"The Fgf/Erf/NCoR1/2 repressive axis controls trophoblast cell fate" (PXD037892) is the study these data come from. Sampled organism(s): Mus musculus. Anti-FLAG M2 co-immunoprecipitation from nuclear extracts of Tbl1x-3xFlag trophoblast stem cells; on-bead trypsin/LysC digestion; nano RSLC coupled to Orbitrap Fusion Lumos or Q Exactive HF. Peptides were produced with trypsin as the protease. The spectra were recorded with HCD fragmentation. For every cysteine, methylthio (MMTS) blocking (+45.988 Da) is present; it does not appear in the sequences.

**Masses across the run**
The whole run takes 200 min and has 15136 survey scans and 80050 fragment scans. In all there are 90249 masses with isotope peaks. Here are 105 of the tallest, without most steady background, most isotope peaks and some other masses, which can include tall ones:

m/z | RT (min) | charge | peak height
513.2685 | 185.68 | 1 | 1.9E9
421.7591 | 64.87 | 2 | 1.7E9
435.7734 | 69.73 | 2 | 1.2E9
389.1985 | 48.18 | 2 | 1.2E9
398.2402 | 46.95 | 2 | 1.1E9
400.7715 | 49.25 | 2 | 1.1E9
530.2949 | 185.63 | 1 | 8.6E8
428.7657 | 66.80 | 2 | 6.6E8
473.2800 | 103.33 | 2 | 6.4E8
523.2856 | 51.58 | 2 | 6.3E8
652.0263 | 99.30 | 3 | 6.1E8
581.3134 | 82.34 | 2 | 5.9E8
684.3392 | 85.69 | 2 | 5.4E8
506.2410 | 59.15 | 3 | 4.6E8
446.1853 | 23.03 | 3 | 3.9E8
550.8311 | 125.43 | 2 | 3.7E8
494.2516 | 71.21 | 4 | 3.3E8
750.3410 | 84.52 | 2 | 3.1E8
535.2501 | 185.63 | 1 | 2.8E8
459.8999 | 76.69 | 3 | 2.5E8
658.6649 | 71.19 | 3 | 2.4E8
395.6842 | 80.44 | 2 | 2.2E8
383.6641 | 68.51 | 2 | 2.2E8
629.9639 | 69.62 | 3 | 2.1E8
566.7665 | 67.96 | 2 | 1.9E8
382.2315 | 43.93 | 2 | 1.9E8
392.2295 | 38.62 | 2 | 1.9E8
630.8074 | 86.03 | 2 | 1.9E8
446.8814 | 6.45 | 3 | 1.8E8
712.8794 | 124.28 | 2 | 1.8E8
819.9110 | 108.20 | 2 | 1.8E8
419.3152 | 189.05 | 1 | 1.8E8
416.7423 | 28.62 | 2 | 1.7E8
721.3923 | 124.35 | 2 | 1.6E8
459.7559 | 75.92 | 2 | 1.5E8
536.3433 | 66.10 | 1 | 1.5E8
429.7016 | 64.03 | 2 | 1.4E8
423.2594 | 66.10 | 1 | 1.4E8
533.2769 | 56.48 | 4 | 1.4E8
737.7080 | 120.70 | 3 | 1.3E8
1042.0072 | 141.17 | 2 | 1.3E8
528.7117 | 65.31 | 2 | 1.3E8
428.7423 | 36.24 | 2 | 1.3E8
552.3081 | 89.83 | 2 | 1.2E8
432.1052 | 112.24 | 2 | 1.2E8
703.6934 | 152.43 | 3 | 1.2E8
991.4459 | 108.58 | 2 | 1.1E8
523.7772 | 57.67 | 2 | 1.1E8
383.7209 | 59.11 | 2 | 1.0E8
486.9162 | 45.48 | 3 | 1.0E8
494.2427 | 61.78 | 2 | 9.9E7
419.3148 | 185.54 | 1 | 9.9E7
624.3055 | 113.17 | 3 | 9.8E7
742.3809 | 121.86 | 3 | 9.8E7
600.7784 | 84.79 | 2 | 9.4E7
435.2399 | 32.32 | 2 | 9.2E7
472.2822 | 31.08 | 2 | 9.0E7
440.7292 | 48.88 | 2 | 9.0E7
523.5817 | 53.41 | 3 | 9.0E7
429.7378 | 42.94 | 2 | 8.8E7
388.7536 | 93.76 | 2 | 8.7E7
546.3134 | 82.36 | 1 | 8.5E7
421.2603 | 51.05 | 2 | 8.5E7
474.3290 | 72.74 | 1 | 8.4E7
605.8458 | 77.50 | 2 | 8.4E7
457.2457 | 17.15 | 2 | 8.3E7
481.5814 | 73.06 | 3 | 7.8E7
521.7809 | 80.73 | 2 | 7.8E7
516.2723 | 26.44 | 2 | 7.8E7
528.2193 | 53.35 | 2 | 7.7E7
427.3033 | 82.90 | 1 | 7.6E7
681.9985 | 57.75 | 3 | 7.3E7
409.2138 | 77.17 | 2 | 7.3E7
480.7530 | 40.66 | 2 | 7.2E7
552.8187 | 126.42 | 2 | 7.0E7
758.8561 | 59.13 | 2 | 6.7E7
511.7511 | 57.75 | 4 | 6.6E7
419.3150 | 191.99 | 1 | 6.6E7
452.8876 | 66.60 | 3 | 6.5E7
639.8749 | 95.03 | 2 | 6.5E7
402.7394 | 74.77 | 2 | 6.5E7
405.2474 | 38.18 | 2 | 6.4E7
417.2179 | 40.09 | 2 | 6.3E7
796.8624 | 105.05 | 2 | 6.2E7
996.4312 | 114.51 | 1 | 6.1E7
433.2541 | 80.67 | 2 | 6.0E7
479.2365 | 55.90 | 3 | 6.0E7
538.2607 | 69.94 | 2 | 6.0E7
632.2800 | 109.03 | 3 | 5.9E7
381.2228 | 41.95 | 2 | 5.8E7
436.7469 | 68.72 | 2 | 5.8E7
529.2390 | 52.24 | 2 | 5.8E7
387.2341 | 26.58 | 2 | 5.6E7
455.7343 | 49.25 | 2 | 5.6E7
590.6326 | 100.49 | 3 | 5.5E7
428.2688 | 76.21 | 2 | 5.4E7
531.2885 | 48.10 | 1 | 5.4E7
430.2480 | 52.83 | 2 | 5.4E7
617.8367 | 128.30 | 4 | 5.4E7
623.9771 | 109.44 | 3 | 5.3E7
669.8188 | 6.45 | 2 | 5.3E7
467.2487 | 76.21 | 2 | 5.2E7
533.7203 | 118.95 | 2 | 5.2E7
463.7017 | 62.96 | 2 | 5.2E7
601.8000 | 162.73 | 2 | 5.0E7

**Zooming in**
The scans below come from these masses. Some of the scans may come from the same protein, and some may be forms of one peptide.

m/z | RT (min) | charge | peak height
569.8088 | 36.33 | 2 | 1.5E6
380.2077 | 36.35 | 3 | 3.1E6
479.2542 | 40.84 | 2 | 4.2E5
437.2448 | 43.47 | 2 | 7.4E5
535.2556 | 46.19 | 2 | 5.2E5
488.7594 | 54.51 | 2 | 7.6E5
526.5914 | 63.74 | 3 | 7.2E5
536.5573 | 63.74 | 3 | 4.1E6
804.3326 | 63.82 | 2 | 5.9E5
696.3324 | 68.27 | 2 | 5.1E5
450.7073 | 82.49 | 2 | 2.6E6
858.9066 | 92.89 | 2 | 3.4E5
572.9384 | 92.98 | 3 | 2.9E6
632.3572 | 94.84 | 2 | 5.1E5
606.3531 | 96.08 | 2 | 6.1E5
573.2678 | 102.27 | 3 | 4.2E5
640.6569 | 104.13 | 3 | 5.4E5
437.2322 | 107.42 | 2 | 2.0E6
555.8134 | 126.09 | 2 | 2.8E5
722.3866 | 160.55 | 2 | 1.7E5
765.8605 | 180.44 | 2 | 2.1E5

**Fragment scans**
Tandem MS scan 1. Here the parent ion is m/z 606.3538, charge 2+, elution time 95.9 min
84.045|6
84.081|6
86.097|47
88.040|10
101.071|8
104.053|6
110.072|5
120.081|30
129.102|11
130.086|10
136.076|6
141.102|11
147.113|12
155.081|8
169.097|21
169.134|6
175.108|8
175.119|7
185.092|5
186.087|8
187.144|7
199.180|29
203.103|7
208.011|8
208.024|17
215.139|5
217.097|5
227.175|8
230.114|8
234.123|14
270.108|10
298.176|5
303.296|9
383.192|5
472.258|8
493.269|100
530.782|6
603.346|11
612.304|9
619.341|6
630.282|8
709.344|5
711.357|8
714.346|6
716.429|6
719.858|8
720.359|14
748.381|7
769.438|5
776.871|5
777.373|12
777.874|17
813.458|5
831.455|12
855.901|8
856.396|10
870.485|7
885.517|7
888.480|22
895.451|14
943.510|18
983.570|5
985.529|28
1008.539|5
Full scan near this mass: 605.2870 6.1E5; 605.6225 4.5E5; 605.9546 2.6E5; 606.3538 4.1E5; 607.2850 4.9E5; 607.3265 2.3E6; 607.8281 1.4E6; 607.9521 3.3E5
Peak annotations: 147.11 is y1, 603.35 is y5, 716.43 is y6, 831.46 is y7, 888.48 is y8, 985.53 is y9, 493.27 is y9 2+, 227.18 is b2, 129.10 is y1-H2O, 130.09 is y1-NH3, 199.18 is a2, 270.11 is int(PGD), 383.19 is int(LPGD), 84.05 is Q-NH3 immonium, 84.08 is K-NH3 immonium, 86.10 is L/I immonium, 88.04 is D immonium, 101.07 is Q immonium
Interpretation: LLPGDLTQVQK
Assignment confidence: confident
Runners-up: none close
Source protein: Dedicator of cytokinesis protein 5 (Dock5, B2RY04)

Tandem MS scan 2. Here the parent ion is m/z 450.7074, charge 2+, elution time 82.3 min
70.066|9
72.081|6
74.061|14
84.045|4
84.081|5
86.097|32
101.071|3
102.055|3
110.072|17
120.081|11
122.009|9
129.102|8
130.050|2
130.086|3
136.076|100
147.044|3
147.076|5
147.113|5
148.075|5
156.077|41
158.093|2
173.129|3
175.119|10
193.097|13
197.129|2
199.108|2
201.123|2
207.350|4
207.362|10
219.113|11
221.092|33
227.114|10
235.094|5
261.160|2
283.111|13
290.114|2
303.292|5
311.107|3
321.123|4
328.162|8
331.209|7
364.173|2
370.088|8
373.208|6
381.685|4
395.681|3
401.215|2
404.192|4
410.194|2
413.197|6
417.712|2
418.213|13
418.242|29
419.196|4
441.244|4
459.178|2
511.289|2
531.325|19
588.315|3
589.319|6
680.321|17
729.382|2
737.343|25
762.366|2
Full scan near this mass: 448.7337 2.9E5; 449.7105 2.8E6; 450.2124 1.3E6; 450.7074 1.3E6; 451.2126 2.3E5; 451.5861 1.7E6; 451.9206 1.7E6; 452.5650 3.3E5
Peak annotations: 175.12 is y1, 331.21 is y3, 418.24 is y4, 531.33 is y5, 680.32 is y6, 737.34 is y7, 221.09 is b2, 370.09 is b3, 158.09 is y1-NH3, 401.22 is y4-NH3, 193.10 is a2, 173.13 is int(LS-CO), 201.12 is int(LS), 72.08 is V immonium, 86.10 is L/I immonium, 136.08 is Y immonium
Interpretation: YGCLSGVR
Assignment confidence: confident
Runners-up: none close
Source protein: Protein RCC2 (Rcc2, Q8BK67)

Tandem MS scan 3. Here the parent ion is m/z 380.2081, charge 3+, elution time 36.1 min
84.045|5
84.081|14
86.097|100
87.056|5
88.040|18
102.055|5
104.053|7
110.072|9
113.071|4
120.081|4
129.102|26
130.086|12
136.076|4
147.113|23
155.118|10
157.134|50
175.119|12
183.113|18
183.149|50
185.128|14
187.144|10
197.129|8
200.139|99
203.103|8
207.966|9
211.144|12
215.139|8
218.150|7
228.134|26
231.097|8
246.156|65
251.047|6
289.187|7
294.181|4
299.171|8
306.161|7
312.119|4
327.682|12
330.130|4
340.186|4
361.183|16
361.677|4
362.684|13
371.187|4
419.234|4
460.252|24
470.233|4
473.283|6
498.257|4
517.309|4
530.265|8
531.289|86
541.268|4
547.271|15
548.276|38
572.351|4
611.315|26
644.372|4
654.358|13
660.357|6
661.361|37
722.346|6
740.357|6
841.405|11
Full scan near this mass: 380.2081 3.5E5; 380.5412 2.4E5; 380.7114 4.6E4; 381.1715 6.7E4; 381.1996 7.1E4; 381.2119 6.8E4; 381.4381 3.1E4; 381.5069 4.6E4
Peak annotations: 147.11 is y1, 611.32 is y5, 306.16 is y5 2+, 740.36 is y6, 841.41 is y7, 185.13 is b2, 129.10 is y1-H2O, 130.09 is y1-NH3, 722.35 is y6-H2O, 361.68 is y6-H2O 2+, 157.13 is a2, 84.05 is E-H2O immonium, 84.08 is K-NH3 immonium, 86.10 is L/I immonium, 102.06 is E immonium, 110.07 is H immonium
Interpretation: AIITEPEHTK
Assignment confidence: probable
Runners-up: none close
Source protein: Protein RCC2 (Rcc2, Q8BK67)

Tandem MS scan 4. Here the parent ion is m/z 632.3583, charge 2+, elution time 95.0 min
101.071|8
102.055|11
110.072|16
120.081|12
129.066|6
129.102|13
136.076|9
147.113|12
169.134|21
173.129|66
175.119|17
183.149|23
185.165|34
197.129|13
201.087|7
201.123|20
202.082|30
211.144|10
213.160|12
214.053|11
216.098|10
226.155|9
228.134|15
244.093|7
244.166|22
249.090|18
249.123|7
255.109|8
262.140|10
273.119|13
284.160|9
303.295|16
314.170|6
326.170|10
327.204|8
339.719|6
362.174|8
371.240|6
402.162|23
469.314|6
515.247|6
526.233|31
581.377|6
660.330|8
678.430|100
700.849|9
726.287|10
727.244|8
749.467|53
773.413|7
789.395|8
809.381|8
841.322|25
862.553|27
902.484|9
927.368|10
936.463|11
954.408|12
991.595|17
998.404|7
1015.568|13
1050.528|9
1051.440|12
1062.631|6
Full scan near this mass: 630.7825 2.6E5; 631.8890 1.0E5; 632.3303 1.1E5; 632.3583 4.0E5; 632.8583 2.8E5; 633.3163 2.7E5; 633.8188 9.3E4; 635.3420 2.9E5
Peak annotations: 175.12 is y1, 371.24 is y3, 581.38 is y5, 678.43 is y6, 339.72 is y6 2+, 749.47 is y7, 862.55 is y8, 991.60 is y9, 1062.63 is y10, 202.08 is b2, 273.12 is b3, 402.16 is b4, 515.25 is b5, 255.11 is b3-H2O, 314.17 is int(AEI), 102.06 is E immonium
Interpretation: NSAEIAPPLPVR
Assignment confidence: confident
Runners-up: none close
Source protein: Dedicator of cytokinesis protein 5 (Dock5, B2RY04)

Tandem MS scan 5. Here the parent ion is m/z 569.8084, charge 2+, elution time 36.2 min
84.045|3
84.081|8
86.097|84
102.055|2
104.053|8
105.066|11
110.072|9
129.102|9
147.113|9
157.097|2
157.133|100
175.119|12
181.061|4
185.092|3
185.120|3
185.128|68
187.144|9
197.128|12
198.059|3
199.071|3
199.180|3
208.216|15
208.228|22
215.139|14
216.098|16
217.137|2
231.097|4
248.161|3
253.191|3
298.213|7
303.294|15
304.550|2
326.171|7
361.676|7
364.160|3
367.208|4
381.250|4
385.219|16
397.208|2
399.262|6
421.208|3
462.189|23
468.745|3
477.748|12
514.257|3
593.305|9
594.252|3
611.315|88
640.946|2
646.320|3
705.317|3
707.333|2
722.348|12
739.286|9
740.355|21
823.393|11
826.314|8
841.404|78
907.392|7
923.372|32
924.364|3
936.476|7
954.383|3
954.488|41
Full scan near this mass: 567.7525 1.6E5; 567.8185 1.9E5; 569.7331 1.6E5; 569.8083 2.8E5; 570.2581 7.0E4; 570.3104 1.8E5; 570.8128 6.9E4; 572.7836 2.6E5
The same neutral mass as scan 3, at another charge and at about the same time. The peaks in common include that scan's b2, y1, y5, y6 and y7.
Peak annotations: 147.11 is y1, 248.16 is y2, 385.22 is y3, 514.26 is y4, 611.32 is y5, 740.36 is y6, 841.40 is y7, 421.21 is y7 2+, 954.49 is y8, 477.75 is y8 2+, 185.13 is b2, 298.21 is b3, 399.26 is b4, 129.10 is y1-H2O, 367.21 is y3-H2O, 593.31 is y5-H2O, 722.35 is y6-H2O, 361.68 is y6-H2O 2+, 823.39 is y7-H2O, 936.48 is y8-H2O, 468.75 is y8-H2O 2+, 381.25 is b4-H2O, 157.13 is a2, 187.14 is int(IT-CO), 197.13 is int(IT-H2O), 215.14 is int(IT), 231.10 is int(TE), 364.16 is int(PEH), 84.05 is E-H2O immonium, 84.08 is K-NH3 immonium, 86.10 is L/I immonium, 102.06 is E immonium, 110.07 is H immonium
Interpretation: AIITEPEHTK
Assignment confidence: confident
Runners-up: none close
Source protein: Protein RCC2 (Rcc2, Q8BK67)

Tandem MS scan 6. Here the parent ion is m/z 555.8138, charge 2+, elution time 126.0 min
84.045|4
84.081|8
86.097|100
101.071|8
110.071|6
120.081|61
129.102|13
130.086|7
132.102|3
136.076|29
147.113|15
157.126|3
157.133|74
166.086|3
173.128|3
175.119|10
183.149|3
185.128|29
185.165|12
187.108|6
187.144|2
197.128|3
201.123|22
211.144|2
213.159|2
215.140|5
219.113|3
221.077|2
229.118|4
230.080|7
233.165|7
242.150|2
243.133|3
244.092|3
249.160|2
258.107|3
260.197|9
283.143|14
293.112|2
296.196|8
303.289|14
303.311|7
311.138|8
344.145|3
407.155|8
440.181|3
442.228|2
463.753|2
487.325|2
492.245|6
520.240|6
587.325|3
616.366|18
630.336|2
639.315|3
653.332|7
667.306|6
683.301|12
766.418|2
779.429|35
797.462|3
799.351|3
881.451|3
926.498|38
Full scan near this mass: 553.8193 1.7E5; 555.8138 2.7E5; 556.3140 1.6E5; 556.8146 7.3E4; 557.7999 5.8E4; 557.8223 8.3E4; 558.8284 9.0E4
Peak annotations: 147.11 is y1, 260.20 is y2, 487.33 is y4, 616.37 is y5, 779.43 is y6, 926.50 is y7, 463.75 is y7 2+, 185.13 is b2, 129.10 is y1-H2O, 130.09 is y1-NH3, 157.13 is a2, 244.09 is int(EN), 283.14 is int(FY-CO), 293.11 is int(YE), 311.14 is int(FY), 407.16 is int(YEN), 440.18 is int(FYE), 520.24 is int(YENI), 84.05 is E-H2O immonium, 84.08 is K-NH3 immonium, 86.10 is L/I immonium, 120.08 is F immonium, 136.08 is Y immonium
Interpretation: ALFYENIIK
Assignment confidence: confident
Runners-up: none close
Source protein: Dedicator of cytokinesis protein 5 (Dock5, B2RY04)

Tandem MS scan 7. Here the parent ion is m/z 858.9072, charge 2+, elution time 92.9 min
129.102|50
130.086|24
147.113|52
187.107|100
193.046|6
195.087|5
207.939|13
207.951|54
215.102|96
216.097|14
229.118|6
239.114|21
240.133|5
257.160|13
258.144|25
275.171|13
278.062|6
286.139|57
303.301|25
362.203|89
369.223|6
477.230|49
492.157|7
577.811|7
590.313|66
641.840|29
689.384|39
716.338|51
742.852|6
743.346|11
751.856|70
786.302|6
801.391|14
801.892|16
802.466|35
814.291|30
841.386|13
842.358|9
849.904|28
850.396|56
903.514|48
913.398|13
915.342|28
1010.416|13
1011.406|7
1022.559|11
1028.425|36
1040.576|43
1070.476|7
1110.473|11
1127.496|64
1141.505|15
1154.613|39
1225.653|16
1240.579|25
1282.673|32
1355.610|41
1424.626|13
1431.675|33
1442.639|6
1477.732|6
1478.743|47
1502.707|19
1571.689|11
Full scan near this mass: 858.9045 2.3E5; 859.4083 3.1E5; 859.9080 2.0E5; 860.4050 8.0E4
Peak annotations: 147.11 is y1, 275.17 is y2, 362.20 is y3, 477.23 is y4, 590.31 is y5, 689.38 is y6, 802.47 is y7, 903.51 is y8, 1040.58 is y9, 1154.61 is y10, 577.81 is y10 2+, 1225.65 is y11, 1282.67 is y12, 641.84 is y12 2+, 1431.68 is y13, 716.34 is y13 2+, 1502.71 is y14, 751.86 is y14 2+, 801.39 is y15 2+, 215.10 is b2, 286.14 is b3, 492.16 is b5, 814.29 is b8, 915.34 is b9, 1028.43 is b10, 1127.50 is b11, 1240.58 is b12, 1355.61 is b13, 1442.64 is b14, 129.10 is y1-H2O, 130.09 is y1-NH3, 257.16 is y2-H2O, 1022.56 is y9-H2O, 742.85 is y14-H2O 2+, 743.35 is y14-NH3 2+, 1010.42 is b10-H2O, 1011.41 is b10-NH3, 1110.47 is b11-NH3, 1424.63 is b14-H2O, 187.11 is a2, 258.14 is a3, 786.30 is a8, 849.90 is parent-H2O 2+, 850.40 is parent-NH3 2+, 216.10 is int(SQ), 229.12 is int(LD), 239.11 is int(HT), 278.06 is int(ACG), 801.89 is y15 2+ isotope
Interpretation: DVACGANHTLVLDSQK
Assignment confidence: confident
Runners-up: none close
Source protein: Protein RCC2 (Rcc2, Q8BK67)

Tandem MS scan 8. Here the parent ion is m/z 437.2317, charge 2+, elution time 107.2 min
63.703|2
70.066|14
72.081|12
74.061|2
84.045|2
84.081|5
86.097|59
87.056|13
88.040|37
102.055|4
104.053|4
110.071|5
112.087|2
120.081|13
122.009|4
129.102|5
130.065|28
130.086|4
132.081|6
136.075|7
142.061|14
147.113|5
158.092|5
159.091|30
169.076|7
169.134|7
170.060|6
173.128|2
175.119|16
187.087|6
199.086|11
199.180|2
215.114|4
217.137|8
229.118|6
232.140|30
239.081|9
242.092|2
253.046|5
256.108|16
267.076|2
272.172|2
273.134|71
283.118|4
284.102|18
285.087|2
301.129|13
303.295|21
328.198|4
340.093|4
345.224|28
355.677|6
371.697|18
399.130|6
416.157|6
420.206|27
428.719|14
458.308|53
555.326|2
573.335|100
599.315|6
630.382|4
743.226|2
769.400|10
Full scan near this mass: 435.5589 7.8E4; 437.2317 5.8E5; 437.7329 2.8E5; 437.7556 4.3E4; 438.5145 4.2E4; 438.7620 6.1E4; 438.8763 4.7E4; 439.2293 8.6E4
Peak annotations: 175.12 is y1, 232.14 is y2, 345.22 is y3, 458.31 is y4, 573.34 is y5, 301.13 is b2, 416.16 is b3, 158.09 is y1-NH3, 215.11 is y2-NH3, 328.20 is y3-NH3, 555.33 is y5-H2O, 371.70 is y6-NH3 2+, 283.12 is b2-H2O, 284.10 is b2-NH3, 399.13 is b3-NH3, 87.06 is a1, 273.13 is a2, 428.72 is parent-NH3 2+, 229.12 is int(DL), 86.10 is L/I immonium, 88.04 is D immonium, 112.09 is R-NH3 immonium, 159.09 is W immonium
Interpretation: NWDLIGR
Assignment confidence: confident
Runners-up: none close
Source protein: Protein RCC2 (Rcc2, Q8BK67)

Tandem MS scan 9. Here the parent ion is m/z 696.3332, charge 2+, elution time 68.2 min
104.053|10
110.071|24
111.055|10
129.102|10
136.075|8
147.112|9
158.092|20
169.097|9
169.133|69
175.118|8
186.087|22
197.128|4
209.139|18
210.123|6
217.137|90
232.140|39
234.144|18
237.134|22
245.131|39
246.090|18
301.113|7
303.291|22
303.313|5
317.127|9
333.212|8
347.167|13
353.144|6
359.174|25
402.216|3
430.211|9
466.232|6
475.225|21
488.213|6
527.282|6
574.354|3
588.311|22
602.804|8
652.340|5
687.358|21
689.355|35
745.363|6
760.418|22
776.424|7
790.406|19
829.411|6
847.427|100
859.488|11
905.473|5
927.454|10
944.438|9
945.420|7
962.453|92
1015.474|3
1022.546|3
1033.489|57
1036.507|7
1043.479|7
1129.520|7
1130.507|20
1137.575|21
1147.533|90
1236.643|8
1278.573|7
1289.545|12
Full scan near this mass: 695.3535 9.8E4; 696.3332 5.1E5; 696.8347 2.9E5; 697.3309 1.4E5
Peak annotations: 175.12 is y1, 232.14 is y2, 347.17 is y3, 475.23 is y4, 588.31 is y5, 689.36 is y6, 790.41 is y7, 847.43 is y8, 962.45 is y9, 1033.49 is y10, 1147.53 is y11, 1278.57 is y12, 245.13 is b2, 359.17 is b3, 430.21 is b4, 158.09 is y1-NH3, 829.41 is y8-H2O, 944.44 is y9-H2O, 945.42 is y9-NH3, 1015.47 is y10-H2O, 1129.52 is y11-H2O, 1130.51 is y11-NH3, 217.14 is a2, 402.22 is a4, 186.09 is int(NA), 246.09 is int(MN), 301.11 is int(NAD), 317.13 is int(MNA), 104.05 is M immonium
Interpretation: LMNADGTTLQDGR
Assignment confidence: confident
Runners-up: none close
Source protein: Dedicator of cytokinesis protein 5 (Dock5, B2RY04)

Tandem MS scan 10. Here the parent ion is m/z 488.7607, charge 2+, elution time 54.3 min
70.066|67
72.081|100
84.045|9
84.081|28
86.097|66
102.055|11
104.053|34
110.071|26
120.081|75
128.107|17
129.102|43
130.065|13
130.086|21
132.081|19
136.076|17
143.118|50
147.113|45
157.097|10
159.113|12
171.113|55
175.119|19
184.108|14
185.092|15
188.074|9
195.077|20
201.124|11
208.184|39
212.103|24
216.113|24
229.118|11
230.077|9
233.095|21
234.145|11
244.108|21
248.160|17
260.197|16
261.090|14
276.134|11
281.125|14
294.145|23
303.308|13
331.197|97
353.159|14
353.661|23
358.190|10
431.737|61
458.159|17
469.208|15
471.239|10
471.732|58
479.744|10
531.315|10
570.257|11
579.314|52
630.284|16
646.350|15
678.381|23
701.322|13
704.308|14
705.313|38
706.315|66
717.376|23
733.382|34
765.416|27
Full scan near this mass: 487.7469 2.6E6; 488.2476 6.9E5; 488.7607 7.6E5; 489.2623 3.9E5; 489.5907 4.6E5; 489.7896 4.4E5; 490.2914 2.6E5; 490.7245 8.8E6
Peak annotations: 147.11 is y1, 234.15 is y2, 331.20 is y3, 579.31 is y5, 678.38 is y6, 765.42 is y7, 431.74 is y8 2+, 212.10 is b2, 129.10 is y1-H2O, 130.09 is y1-NH3, 195.08 is b2-NH3, 281.13 is b3-H2O, 184.11 is a2, 70.07 is P immonium, 72.08 is V immonium, 84.08 is K-NH3 immonium, 120.08 is F immonium
Interpretation: NPSVFTPSK
Assignment confidence: confident
Runners-up: none close
Source protein: Dedicator of cytokinesis protein 5 (Dock5, B2RY04)

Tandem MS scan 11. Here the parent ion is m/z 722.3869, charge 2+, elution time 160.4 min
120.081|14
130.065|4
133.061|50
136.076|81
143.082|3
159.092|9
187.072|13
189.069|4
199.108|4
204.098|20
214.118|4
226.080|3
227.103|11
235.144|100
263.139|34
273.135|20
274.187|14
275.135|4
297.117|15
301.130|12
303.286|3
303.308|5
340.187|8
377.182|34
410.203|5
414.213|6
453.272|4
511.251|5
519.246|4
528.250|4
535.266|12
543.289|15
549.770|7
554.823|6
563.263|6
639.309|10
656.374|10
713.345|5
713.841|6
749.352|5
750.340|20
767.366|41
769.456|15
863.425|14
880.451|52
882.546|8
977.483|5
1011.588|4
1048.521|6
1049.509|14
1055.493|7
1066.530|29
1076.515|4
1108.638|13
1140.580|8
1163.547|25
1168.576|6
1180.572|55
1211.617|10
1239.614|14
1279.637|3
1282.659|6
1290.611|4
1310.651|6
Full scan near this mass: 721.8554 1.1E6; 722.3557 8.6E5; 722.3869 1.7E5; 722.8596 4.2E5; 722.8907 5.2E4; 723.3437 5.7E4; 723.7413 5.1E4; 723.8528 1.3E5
Peak annotations: 274.19 is y2, 543.29 is y5, 656.37 is y6, 769.46 is y7, 882.55 is y8, 1011.59 is y9, 1108.64 is y10, 554.82 is y10 2+, 189.07 is b2, 120.08 is F immonium
Interpretation: MGFPEIILPGDVR
Assignment confidence: probable
Runners-up: none close
Source protein: Dedicator of cytokinesis protein 5 (Dock5, B2RY04)

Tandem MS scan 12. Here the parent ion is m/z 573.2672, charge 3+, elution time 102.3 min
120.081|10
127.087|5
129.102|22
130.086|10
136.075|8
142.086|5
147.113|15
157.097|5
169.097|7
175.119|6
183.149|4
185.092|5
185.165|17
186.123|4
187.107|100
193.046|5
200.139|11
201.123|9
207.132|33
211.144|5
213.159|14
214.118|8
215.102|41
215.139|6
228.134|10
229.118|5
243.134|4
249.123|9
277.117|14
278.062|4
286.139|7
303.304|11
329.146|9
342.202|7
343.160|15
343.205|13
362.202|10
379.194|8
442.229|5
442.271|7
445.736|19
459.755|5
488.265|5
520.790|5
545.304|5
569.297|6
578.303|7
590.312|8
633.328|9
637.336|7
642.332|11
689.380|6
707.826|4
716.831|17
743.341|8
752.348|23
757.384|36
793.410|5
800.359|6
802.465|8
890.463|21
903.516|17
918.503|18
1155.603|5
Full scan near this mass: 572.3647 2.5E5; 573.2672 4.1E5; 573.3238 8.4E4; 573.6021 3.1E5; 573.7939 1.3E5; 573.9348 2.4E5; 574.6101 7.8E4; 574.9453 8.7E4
Relative to scan 7, this peptide measures about 0.98 Da heavier. Recurring here: that scan's b2, b3, y1, y3, y5, y6, y7 and y8. Shifted by that mass, divided by the ion's charge: scan 7's y10 to 1155.60, y10 2+ to 578.30, y12 2+ to 642.33, y13 2+ to 716.83, y14 2+ to 752.35.
Peak annotations: 147.11 is y1, 362.20 is y3, 590.31 is y5, 689.38 is y6, 802.47 is y7, 903.52 is y8, 520.79 is y9 2+, 1155.60 is y10, 578.30 is y10 2+, 642.33 is y12 2+, 716.83 is y13 2+, 752.35 is y14 2+, 215.10 is b2, 286.14 is b3, 129.10 is y1-H2O, 130.09 is y1-NH3, 569.30 is y10-H2O 2+, 633.33 is y12-H2O 2+, 707.83 is y13-H2O 2+, 743.34 is y14-H2O 2+, 187.11 is a2, 185.17 is int(LV-CO), 201.12 is int(LD-CO), 213.16 is int(LV), 215.14 is int(TL), 229.12 is int(LD), 278.06 is int(ACG)
Interpretation: DVACGAN[+0.9840]HTLVLDSQK
Assignment confidence: confident
Runners-up: none close
Source protein: Protein RCC2 (Rcc2, Q8BK67)

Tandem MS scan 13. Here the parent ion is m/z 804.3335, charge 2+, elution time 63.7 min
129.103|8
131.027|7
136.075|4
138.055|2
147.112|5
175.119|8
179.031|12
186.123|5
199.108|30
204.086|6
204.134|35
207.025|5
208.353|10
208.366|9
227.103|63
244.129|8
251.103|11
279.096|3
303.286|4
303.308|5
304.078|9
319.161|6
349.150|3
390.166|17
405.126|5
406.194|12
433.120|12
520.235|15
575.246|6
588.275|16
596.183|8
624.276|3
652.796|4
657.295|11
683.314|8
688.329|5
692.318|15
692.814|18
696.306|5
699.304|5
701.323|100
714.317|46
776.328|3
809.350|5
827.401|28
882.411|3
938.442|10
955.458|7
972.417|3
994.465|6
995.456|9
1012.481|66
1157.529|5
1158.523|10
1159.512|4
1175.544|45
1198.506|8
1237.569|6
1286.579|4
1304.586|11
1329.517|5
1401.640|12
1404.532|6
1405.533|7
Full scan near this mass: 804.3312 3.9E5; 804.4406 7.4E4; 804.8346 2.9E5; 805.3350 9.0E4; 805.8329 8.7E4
Peak annotations: 147.11 is y1, 204.13 is y2, 319.16 is y3, 406.19 is y4, 520.24 is y5, 657.30 is y6, 714.32 is y7, 827.40 is y8, 955.46 is y9, 1012.48 is y10, 1175.54 is y11, 588.28 is y11 2+, 1304.59 is y12, 652.80 is y12 2+, 1401.64 is y13, 701.32 is y13 2+, 207.03 is b2, 304.08 is b3, 433.12 is b4, 596.18 is b5, 1404.53 is b13, 129.10 is y1-H2O, 186.12 is y2-H2O, 696.31 is y7-H2O, 349.15 is y7-NH3 2+, 994.47 is y10-H2O, 995.46 is y10-NH3, 1157.53 is y11-H2O, 1158.52 is y11-NH3, 1286.58 is y12-H2O, 692.32 is y13-H2O 2+, 692.81 is y13-NH3 2+, 179.03 is a2, 405.13 is a4, 199.11 is int(PE-CO), 227.10 is int(PE), 390.17 is int(PEY), 575.25 is int(PEYGQ), 688.33 is int(PEYGQL), 136.08 is Y immonium, 1405.53 is b13 isotope
Interpretation: GCPEYGQLGHNSDGK
Assignment confidence: confident
Runners-up: none close
Source protein: Protein RCC2 (Rcc2, Q8BK67)

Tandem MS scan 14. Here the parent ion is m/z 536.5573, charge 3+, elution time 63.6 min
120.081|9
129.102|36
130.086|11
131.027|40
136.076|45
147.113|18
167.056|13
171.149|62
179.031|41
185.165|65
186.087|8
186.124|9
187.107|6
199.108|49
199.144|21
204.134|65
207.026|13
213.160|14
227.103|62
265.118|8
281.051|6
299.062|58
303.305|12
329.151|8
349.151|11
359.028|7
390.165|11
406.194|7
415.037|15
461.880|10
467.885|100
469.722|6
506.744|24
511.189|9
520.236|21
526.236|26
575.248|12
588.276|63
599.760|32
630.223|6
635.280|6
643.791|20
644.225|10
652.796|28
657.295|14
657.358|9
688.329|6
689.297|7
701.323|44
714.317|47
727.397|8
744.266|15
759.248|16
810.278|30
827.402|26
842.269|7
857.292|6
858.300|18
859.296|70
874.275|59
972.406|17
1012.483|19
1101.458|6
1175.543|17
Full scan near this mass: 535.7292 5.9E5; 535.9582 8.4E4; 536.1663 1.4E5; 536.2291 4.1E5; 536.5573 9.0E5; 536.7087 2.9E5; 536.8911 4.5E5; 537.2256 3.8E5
Same neutral mass as scan 13, in a different charge state and at about the same time. Recurring here: scan 13's y6, y7, y8, y10, y11, y11 2+, y12 2+ and y13 2+.
Peak annotations: 147.11 is y1, 204.13 is y2, 406.19 is y4, 520.24 is y5, 657.30 is y6, 329.15 is y6 2+, 714.32 is y7, 827.40 is y8, 1012.48 is y10, 506.74 is y10 2+, 1175.54 is y11, 588.28 is y11 2+, 652.80 is y12 2+, 701.32 is y13 2+, 467.89 is y13 3+, 207.03 is b2, 129.10 is y1-H2O, 130.09 is y1-NH3, 186.12 is y2-H2O, 187.11 is y2-NH3, 349.15 is y7-NH3 2+, 469.72 is y9-NH3 2+, 643.79 is y12-H2O 2+, 179.03 is a2, 390.17 is int(PEY), 575.25 is int(PEYGQ), 688.33 is int(PEYGQL), 136.08 is Y immonium
Interpretation: GCPEYGQLGHNSDGK
Assignment confidence: confident
Runners-up: none close
Source protein: Protein RCC2 (Rcc2, Q8BK67)

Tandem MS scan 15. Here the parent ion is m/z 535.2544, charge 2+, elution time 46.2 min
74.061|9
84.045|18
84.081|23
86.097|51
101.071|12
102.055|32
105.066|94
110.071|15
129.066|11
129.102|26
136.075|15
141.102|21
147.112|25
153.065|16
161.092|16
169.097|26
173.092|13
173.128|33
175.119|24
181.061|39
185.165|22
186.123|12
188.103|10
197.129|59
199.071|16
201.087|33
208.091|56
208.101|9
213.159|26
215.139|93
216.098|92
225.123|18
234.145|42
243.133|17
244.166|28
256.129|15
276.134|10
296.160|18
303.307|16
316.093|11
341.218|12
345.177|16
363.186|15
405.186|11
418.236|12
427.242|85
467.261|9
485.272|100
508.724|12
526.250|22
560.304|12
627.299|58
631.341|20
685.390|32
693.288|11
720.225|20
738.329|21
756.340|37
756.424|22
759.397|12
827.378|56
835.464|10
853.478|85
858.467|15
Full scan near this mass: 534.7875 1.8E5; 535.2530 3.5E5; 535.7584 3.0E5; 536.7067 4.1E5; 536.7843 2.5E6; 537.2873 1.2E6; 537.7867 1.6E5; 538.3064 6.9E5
Peak annotations: 147.11 is y1, 234.15 is y2, 363.19 is y3, 526.25 is y4, 627.30 is y5, 756.34 is y6, 827.38 is y7, 243.13 is b2, 129.10 is y1-H2O, 345.18 is y3-H2O, 738.33 is y6-H2O, 405.19 is y7-H2O 2+, 225.12 is b2-H2O, 296.16 is b3-H2O, 102.06 is a1, 215.14 is a2, 74.06 is T immonium, 84.05 is E-H2O immonium, 84.08 is K-NH3 immonium, 86.10 is L/I immonium, 136.08 is Y immonium
Interpretation: ELAETYESK
Assignment confidence: confident
Runners-up: none close
Source protein: Dedicator of cytokinesis protein 5 (Dock5, B2RY04)

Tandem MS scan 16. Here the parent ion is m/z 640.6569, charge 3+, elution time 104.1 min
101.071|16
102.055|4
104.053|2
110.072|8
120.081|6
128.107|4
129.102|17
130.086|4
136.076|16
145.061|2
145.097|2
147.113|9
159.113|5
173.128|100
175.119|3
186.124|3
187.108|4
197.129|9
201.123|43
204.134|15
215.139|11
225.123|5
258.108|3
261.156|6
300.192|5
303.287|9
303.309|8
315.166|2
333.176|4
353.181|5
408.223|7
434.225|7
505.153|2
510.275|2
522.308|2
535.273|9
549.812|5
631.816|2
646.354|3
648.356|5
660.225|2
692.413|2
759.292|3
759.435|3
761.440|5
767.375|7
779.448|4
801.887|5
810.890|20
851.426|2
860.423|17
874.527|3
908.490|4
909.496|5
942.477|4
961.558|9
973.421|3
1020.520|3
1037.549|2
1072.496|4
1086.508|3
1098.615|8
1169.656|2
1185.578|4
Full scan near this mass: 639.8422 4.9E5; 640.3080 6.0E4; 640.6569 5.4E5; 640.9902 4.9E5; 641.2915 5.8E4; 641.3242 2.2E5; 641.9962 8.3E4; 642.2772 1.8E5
Peak annotations: 147.11 is y1, 204.13 is y2, 333.18 is y3, 434.23 is y4, 535.27 is y5, 648.36 is y6, 761.44 is y7, 874.53 is y8, 961.56 is y9, 1098.62 is y10, 549.81 is y10 2+, 1169.66 is y11, 767.38 is y15 2+, 810.89 is y16 2+, 860.42 is y17 2+, 201.12 is b2, 300.19 is b3, 129.10 is y1-H2O, 130.09 is y1-NH3, 186.12 is y2-H2O, 187.11 is y2-NH3, 315.17 is y3-H2O, 801.89 is y16-H2O 2+, 851.43 is y17-H2O 2+, 173.13 is a2, 145.06 is int(SG), 197.13 is int(IT-H2O), 215.14 is int(IT), 102.06 is E immonium, 110.07 is H immonium
Interpretation: TVVSGSCAAHSLLITTEGK
Assignment confidence: confident
Runners-up: none close
Source protein: Protein RCC2 (Rcc2, Q8BK67)

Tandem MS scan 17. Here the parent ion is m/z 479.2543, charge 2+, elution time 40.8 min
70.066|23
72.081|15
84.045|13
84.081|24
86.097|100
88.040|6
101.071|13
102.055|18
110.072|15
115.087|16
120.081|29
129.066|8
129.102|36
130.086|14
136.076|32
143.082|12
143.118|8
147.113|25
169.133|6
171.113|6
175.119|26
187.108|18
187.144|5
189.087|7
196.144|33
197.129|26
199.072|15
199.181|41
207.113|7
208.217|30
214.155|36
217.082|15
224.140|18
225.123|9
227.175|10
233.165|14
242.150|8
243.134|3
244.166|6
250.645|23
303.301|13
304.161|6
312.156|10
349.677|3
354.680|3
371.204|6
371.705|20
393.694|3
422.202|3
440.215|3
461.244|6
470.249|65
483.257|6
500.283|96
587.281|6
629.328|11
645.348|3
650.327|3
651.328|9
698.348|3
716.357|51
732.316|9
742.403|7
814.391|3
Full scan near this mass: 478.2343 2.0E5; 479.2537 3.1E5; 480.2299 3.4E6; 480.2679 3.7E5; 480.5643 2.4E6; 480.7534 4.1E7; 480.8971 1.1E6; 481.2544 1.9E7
Peak annotations: 175.12 is y1, 304.16 is y2, 500.28 is y4, 250.65 is y4 2+, 629.33 is y5, 716.36 is y6, 242.15 is b2, 483.26 is y4-NH3, 698.35 is y6-H2O, 349.68 is y6-H2O 2+, 224.14 is b2-H2O, 225.12 is b2-NH3, 312.16 is b3-NH3, 440.22 is b4-H2O, 101.07 is a1, 214.16 is a2, 470.25 is parent-H2O 2+, 169.13 is int(PV-CO), 189.09 is int(SE-CO), 197.13 is int(PV), 199.07 is int(SE-H2O), 217.08 is int(SE), 70.07 is P immonium, 72.08 is V immonium, 84.05 is E-H2O immonium, 86.10 is L/I immonium, 102.06 is E immonium
Interpretation: QLSEPVER
Assignment confidence: probable
Runners-up: none close
Source protein: La-related protein 4B (Larp4b, Q6A0A2)

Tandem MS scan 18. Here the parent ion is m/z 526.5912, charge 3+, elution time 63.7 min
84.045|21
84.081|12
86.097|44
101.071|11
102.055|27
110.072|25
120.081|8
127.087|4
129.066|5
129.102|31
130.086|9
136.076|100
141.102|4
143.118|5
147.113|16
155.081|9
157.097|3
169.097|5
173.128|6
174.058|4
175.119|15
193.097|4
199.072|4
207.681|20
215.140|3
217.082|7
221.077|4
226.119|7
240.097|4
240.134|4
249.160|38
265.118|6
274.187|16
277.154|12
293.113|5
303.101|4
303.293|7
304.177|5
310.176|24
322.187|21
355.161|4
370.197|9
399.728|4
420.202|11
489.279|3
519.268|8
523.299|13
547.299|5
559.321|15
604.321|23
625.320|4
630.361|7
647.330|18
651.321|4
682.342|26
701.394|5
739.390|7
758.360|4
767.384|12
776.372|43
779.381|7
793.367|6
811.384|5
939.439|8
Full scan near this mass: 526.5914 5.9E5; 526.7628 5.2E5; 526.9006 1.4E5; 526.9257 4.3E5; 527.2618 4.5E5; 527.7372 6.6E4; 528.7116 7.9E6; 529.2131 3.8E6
Peak annotations: 147.11 is y1, 310.18 is y2, 625.32 is y5, 682.34 is y6, 811.38 is y7, 322.19 is b3, 547.30 is b6, 604.32 is b7, 767.38 is b8, 129.10 is y1-H2O, 130.09 is y1-NH3, 793.37 is y7-H2O, 304.18 is b3-H2O, 739.39 is a8, 101.07 is int(GA-CO), 127.09 is int(PG-CO), 129.07 is int(GA), 155.08 is int(PG), 157.10 is int(GV), 199.07 is int(SE-H2O), 217.08 is int(SE), 226.12 is int(PGA), 265.12 is int(YE-CO), 293.11 is int(YE), 84.05 is E-H2O immonium, 84.08 is K-NH3 immonium, 86.10 is L/I immonium, 102.06 is E immonium, 110.07 is H immonium, 136.08 is Y immonium
Interpretation: AIHPGAGYEGVSEYK
Assignment confidence: confident
Runners-up: none close
Source protein: Dedicator of cytokinesis protein 5 (Dock5, B2RY04)

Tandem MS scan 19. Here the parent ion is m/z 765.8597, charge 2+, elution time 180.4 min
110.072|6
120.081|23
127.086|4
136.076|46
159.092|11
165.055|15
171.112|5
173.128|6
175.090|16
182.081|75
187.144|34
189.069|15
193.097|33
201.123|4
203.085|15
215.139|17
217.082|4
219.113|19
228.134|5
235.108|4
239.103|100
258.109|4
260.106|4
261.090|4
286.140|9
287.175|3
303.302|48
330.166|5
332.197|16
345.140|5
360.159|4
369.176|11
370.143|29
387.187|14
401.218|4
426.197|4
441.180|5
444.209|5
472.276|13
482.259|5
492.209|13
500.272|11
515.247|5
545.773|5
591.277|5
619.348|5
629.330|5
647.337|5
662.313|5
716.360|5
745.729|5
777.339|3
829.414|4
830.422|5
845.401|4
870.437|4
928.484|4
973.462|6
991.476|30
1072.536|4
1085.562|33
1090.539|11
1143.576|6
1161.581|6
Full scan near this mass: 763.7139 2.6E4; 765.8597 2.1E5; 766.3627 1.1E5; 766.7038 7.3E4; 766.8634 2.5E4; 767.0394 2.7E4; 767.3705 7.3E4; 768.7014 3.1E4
Peak annotations: 182.08 is y1, 239.10 is y2, 370.14 is y3, 441.18 is y4, 215.14 is b2, 330.17 is b3, 387.19 is b4, 500.27 is b5, 647.34 is b6, 991.48 is b9, 1090.54 is b10, 1161.58 is b11, 369.18 is b4-H2O, 482.26 is b5-H2O, 629.33 is b6-H2O, 716.36 is b7-H2O, 845.40 is b8-H2O, 973.46 is b9-H2O, 1072.54 is b10-H2O, 1143.58 is b11-H2O, 187.14 is a2, 472.28 is a5, 619.35 is a6, 171.11 is int(GI), 175.09 is int(AM-CO), 189.07 is int(MG), 203.09 is int(AM), 217.08 is int(SE), 228.13 is int(QV), 235.11 is int(FS), 258.11 is int(EQ), 260.11 is int(AMG), 286.14 is int(LDG), 345.14 is int(SEQ), 444.21 is int(SEQV), 492.21 is int(FSEQ), 120.08 is F immonium, 136.08 is Y immonium
Interpretation: TLDGIFSEQVAMGY
Assignment confidence: confident
Runners-up: none close
Source protein: Protein RCC2 (Rcc2, Q8BK67)

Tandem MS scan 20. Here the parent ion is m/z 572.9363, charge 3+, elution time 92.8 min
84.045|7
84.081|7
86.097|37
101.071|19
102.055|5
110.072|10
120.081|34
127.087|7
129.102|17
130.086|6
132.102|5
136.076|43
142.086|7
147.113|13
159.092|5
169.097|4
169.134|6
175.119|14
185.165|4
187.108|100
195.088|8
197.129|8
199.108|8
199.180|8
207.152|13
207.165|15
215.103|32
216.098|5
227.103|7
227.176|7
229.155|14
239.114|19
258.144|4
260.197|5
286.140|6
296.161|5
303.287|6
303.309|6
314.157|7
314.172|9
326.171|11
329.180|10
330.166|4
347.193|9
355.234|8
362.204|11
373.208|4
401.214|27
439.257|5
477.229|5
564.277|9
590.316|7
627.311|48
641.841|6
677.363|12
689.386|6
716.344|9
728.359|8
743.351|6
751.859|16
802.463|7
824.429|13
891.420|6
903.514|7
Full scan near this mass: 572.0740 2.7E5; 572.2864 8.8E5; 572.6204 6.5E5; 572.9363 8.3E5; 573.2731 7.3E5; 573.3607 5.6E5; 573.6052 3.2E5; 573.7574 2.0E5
Same neutral mass as scan 7, at another charge and at about the same time. Recurring here: scan 7's y4, y5, y6, y7, y8, y12 2+, y13 2+ and y14 2+.
Peak annotations: 147.11 is y1, 362.20 is y3, 477.23 is y4, 590.32 is y5, 689.39 is y6, 802.46 is y7, 903.51 is y8, 641.84 is y12 2+, 716.34 is y13 2+, 751.86 is y14 2+, 215.10 is b2, 286.14 is b3, 129.10 is y1-H2O, 130.09 is y1-NH3, 743.35 is y14-NH3 2+, 187.11 is a2, 258.14 is a3, 84.05 is Q-NH3 immonium, 84.08 is K-NH3 immonium, 86.10 is L/I immonium, 101.07 is Q immonium, 110.07 is H immonium
Interpretation: DVACGANHTLVLDSQK
Assignment confidence: probable
Runners-up: none close
Source protein: Protein RCC2 (Rcc2, Q8BK67)

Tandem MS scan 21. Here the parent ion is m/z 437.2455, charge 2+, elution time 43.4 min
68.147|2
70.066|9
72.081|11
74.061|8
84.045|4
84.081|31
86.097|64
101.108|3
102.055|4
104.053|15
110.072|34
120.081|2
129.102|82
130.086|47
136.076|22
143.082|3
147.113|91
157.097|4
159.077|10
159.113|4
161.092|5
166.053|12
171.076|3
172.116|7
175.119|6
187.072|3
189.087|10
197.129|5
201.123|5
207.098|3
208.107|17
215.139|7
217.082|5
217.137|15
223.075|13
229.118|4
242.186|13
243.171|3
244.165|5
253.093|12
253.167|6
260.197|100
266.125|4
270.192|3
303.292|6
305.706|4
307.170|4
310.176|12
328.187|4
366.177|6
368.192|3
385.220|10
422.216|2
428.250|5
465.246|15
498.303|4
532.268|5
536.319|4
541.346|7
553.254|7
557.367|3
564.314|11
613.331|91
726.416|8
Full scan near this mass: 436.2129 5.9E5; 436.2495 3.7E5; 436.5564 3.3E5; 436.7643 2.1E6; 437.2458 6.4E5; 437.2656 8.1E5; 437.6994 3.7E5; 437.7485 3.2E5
Peak annotations: 147.11 is y1, 310.18 is y2, 253.09 is b2, 366.18 is b3, 465.25 is b4, 564.31 is b5, 129.10 is y1-H2O, 130.09 is y1-NH3, 536.32 is a5, 328.19 is int(DLV), 72.08 is V immonium, 84.08 is K-NH3 immonium, 86.10 is L/I immonium, 101.11 is K immonium, 110.07 is H immonium, 136.08 is Y immonium
Interpretation: HDLVVYK
Assignment confidence: confident
Runners-up: none close
Source protein: Dedicator of cytokinesis protein 5 (Dock5, B2RY04)
Likely interfering peptide: IRDIDLK, 2+, precursor 436.76. Ions: 260.20 is y2, 270.19 is b2, 385.22 is b3, 498.30 is b4, 613.33 is b5, 726.42 is b6

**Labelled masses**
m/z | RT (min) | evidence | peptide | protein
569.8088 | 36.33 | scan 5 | AIITEPEHTK | Rcc2
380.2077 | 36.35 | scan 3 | AIITEPEHTK | Rcc2
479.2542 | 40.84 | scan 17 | QLSEPVER | Larp4b
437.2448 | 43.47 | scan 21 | HDLVVYK | Dock5
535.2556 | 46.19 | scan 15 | ELAETYESK | Dock5
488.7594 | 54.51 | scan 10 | NPSVFTPSK | Dock5
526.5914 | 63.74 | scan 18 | AIHPGAGYEGVSEYK | Dock5
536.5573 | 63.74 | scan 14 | GCPEYGQLGHNSDGK | Rcc2
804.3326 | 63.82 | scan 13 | GCPEYGQLGHNSDGK | Rcc2
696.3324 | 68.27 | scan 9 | LMNADGTTLQDGR | Dock5
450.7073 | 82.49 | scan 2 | YGCLSGVR | Rcc2
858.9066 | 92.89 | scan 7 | DVACGANHTLVLDSQK | Rcc2
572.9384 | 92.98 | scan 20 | DVACGANHTLVLDSQK | Rcc2
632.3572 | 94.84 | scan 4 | NSAEIAPPLPVR | Dock5
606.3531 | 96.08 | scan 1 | LLPGDLTQVQK | Dock5
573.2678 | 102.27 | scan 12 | DVACGAN[+0.9840]HTLVLDSQK | Rcc2
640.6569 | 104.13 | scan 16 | TVVSGSCAAHSLLITTEGK | Rcc2
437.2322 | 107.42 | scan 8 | NWDLIGR | Rcc2
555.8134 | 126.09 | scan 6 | ALFYENIIK | Dock5
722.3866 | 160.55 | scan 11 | MGFPEIILPGDVR | Dock5
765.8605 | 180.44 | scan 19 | TLDGIFSEQVAMGY | Rcc2

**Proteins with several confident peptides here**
- Scans 1, 4, 6, 9, 10, 11, 15, 18 and 21: 9 peptides of Dedicator of cytokinesis protein 5 (Dock5, B2RY04). These scans cover residues 405-415, 431-443, 483-497, 554-573, 605-613, 1323-1331, 1346-1354 and 1831-1842 of its 1868 residues.
- Scans 2, 3, 5, 7, 8, 12, 13, 14, 16, 19 and 20: 7 peptides of Protein RCC2 (Rcc2, Q8BK67). These scans cover residues 81-90, 111-117, 140-147, 150-168, 277-291, 332-347 and 478-491 of its 520 residues.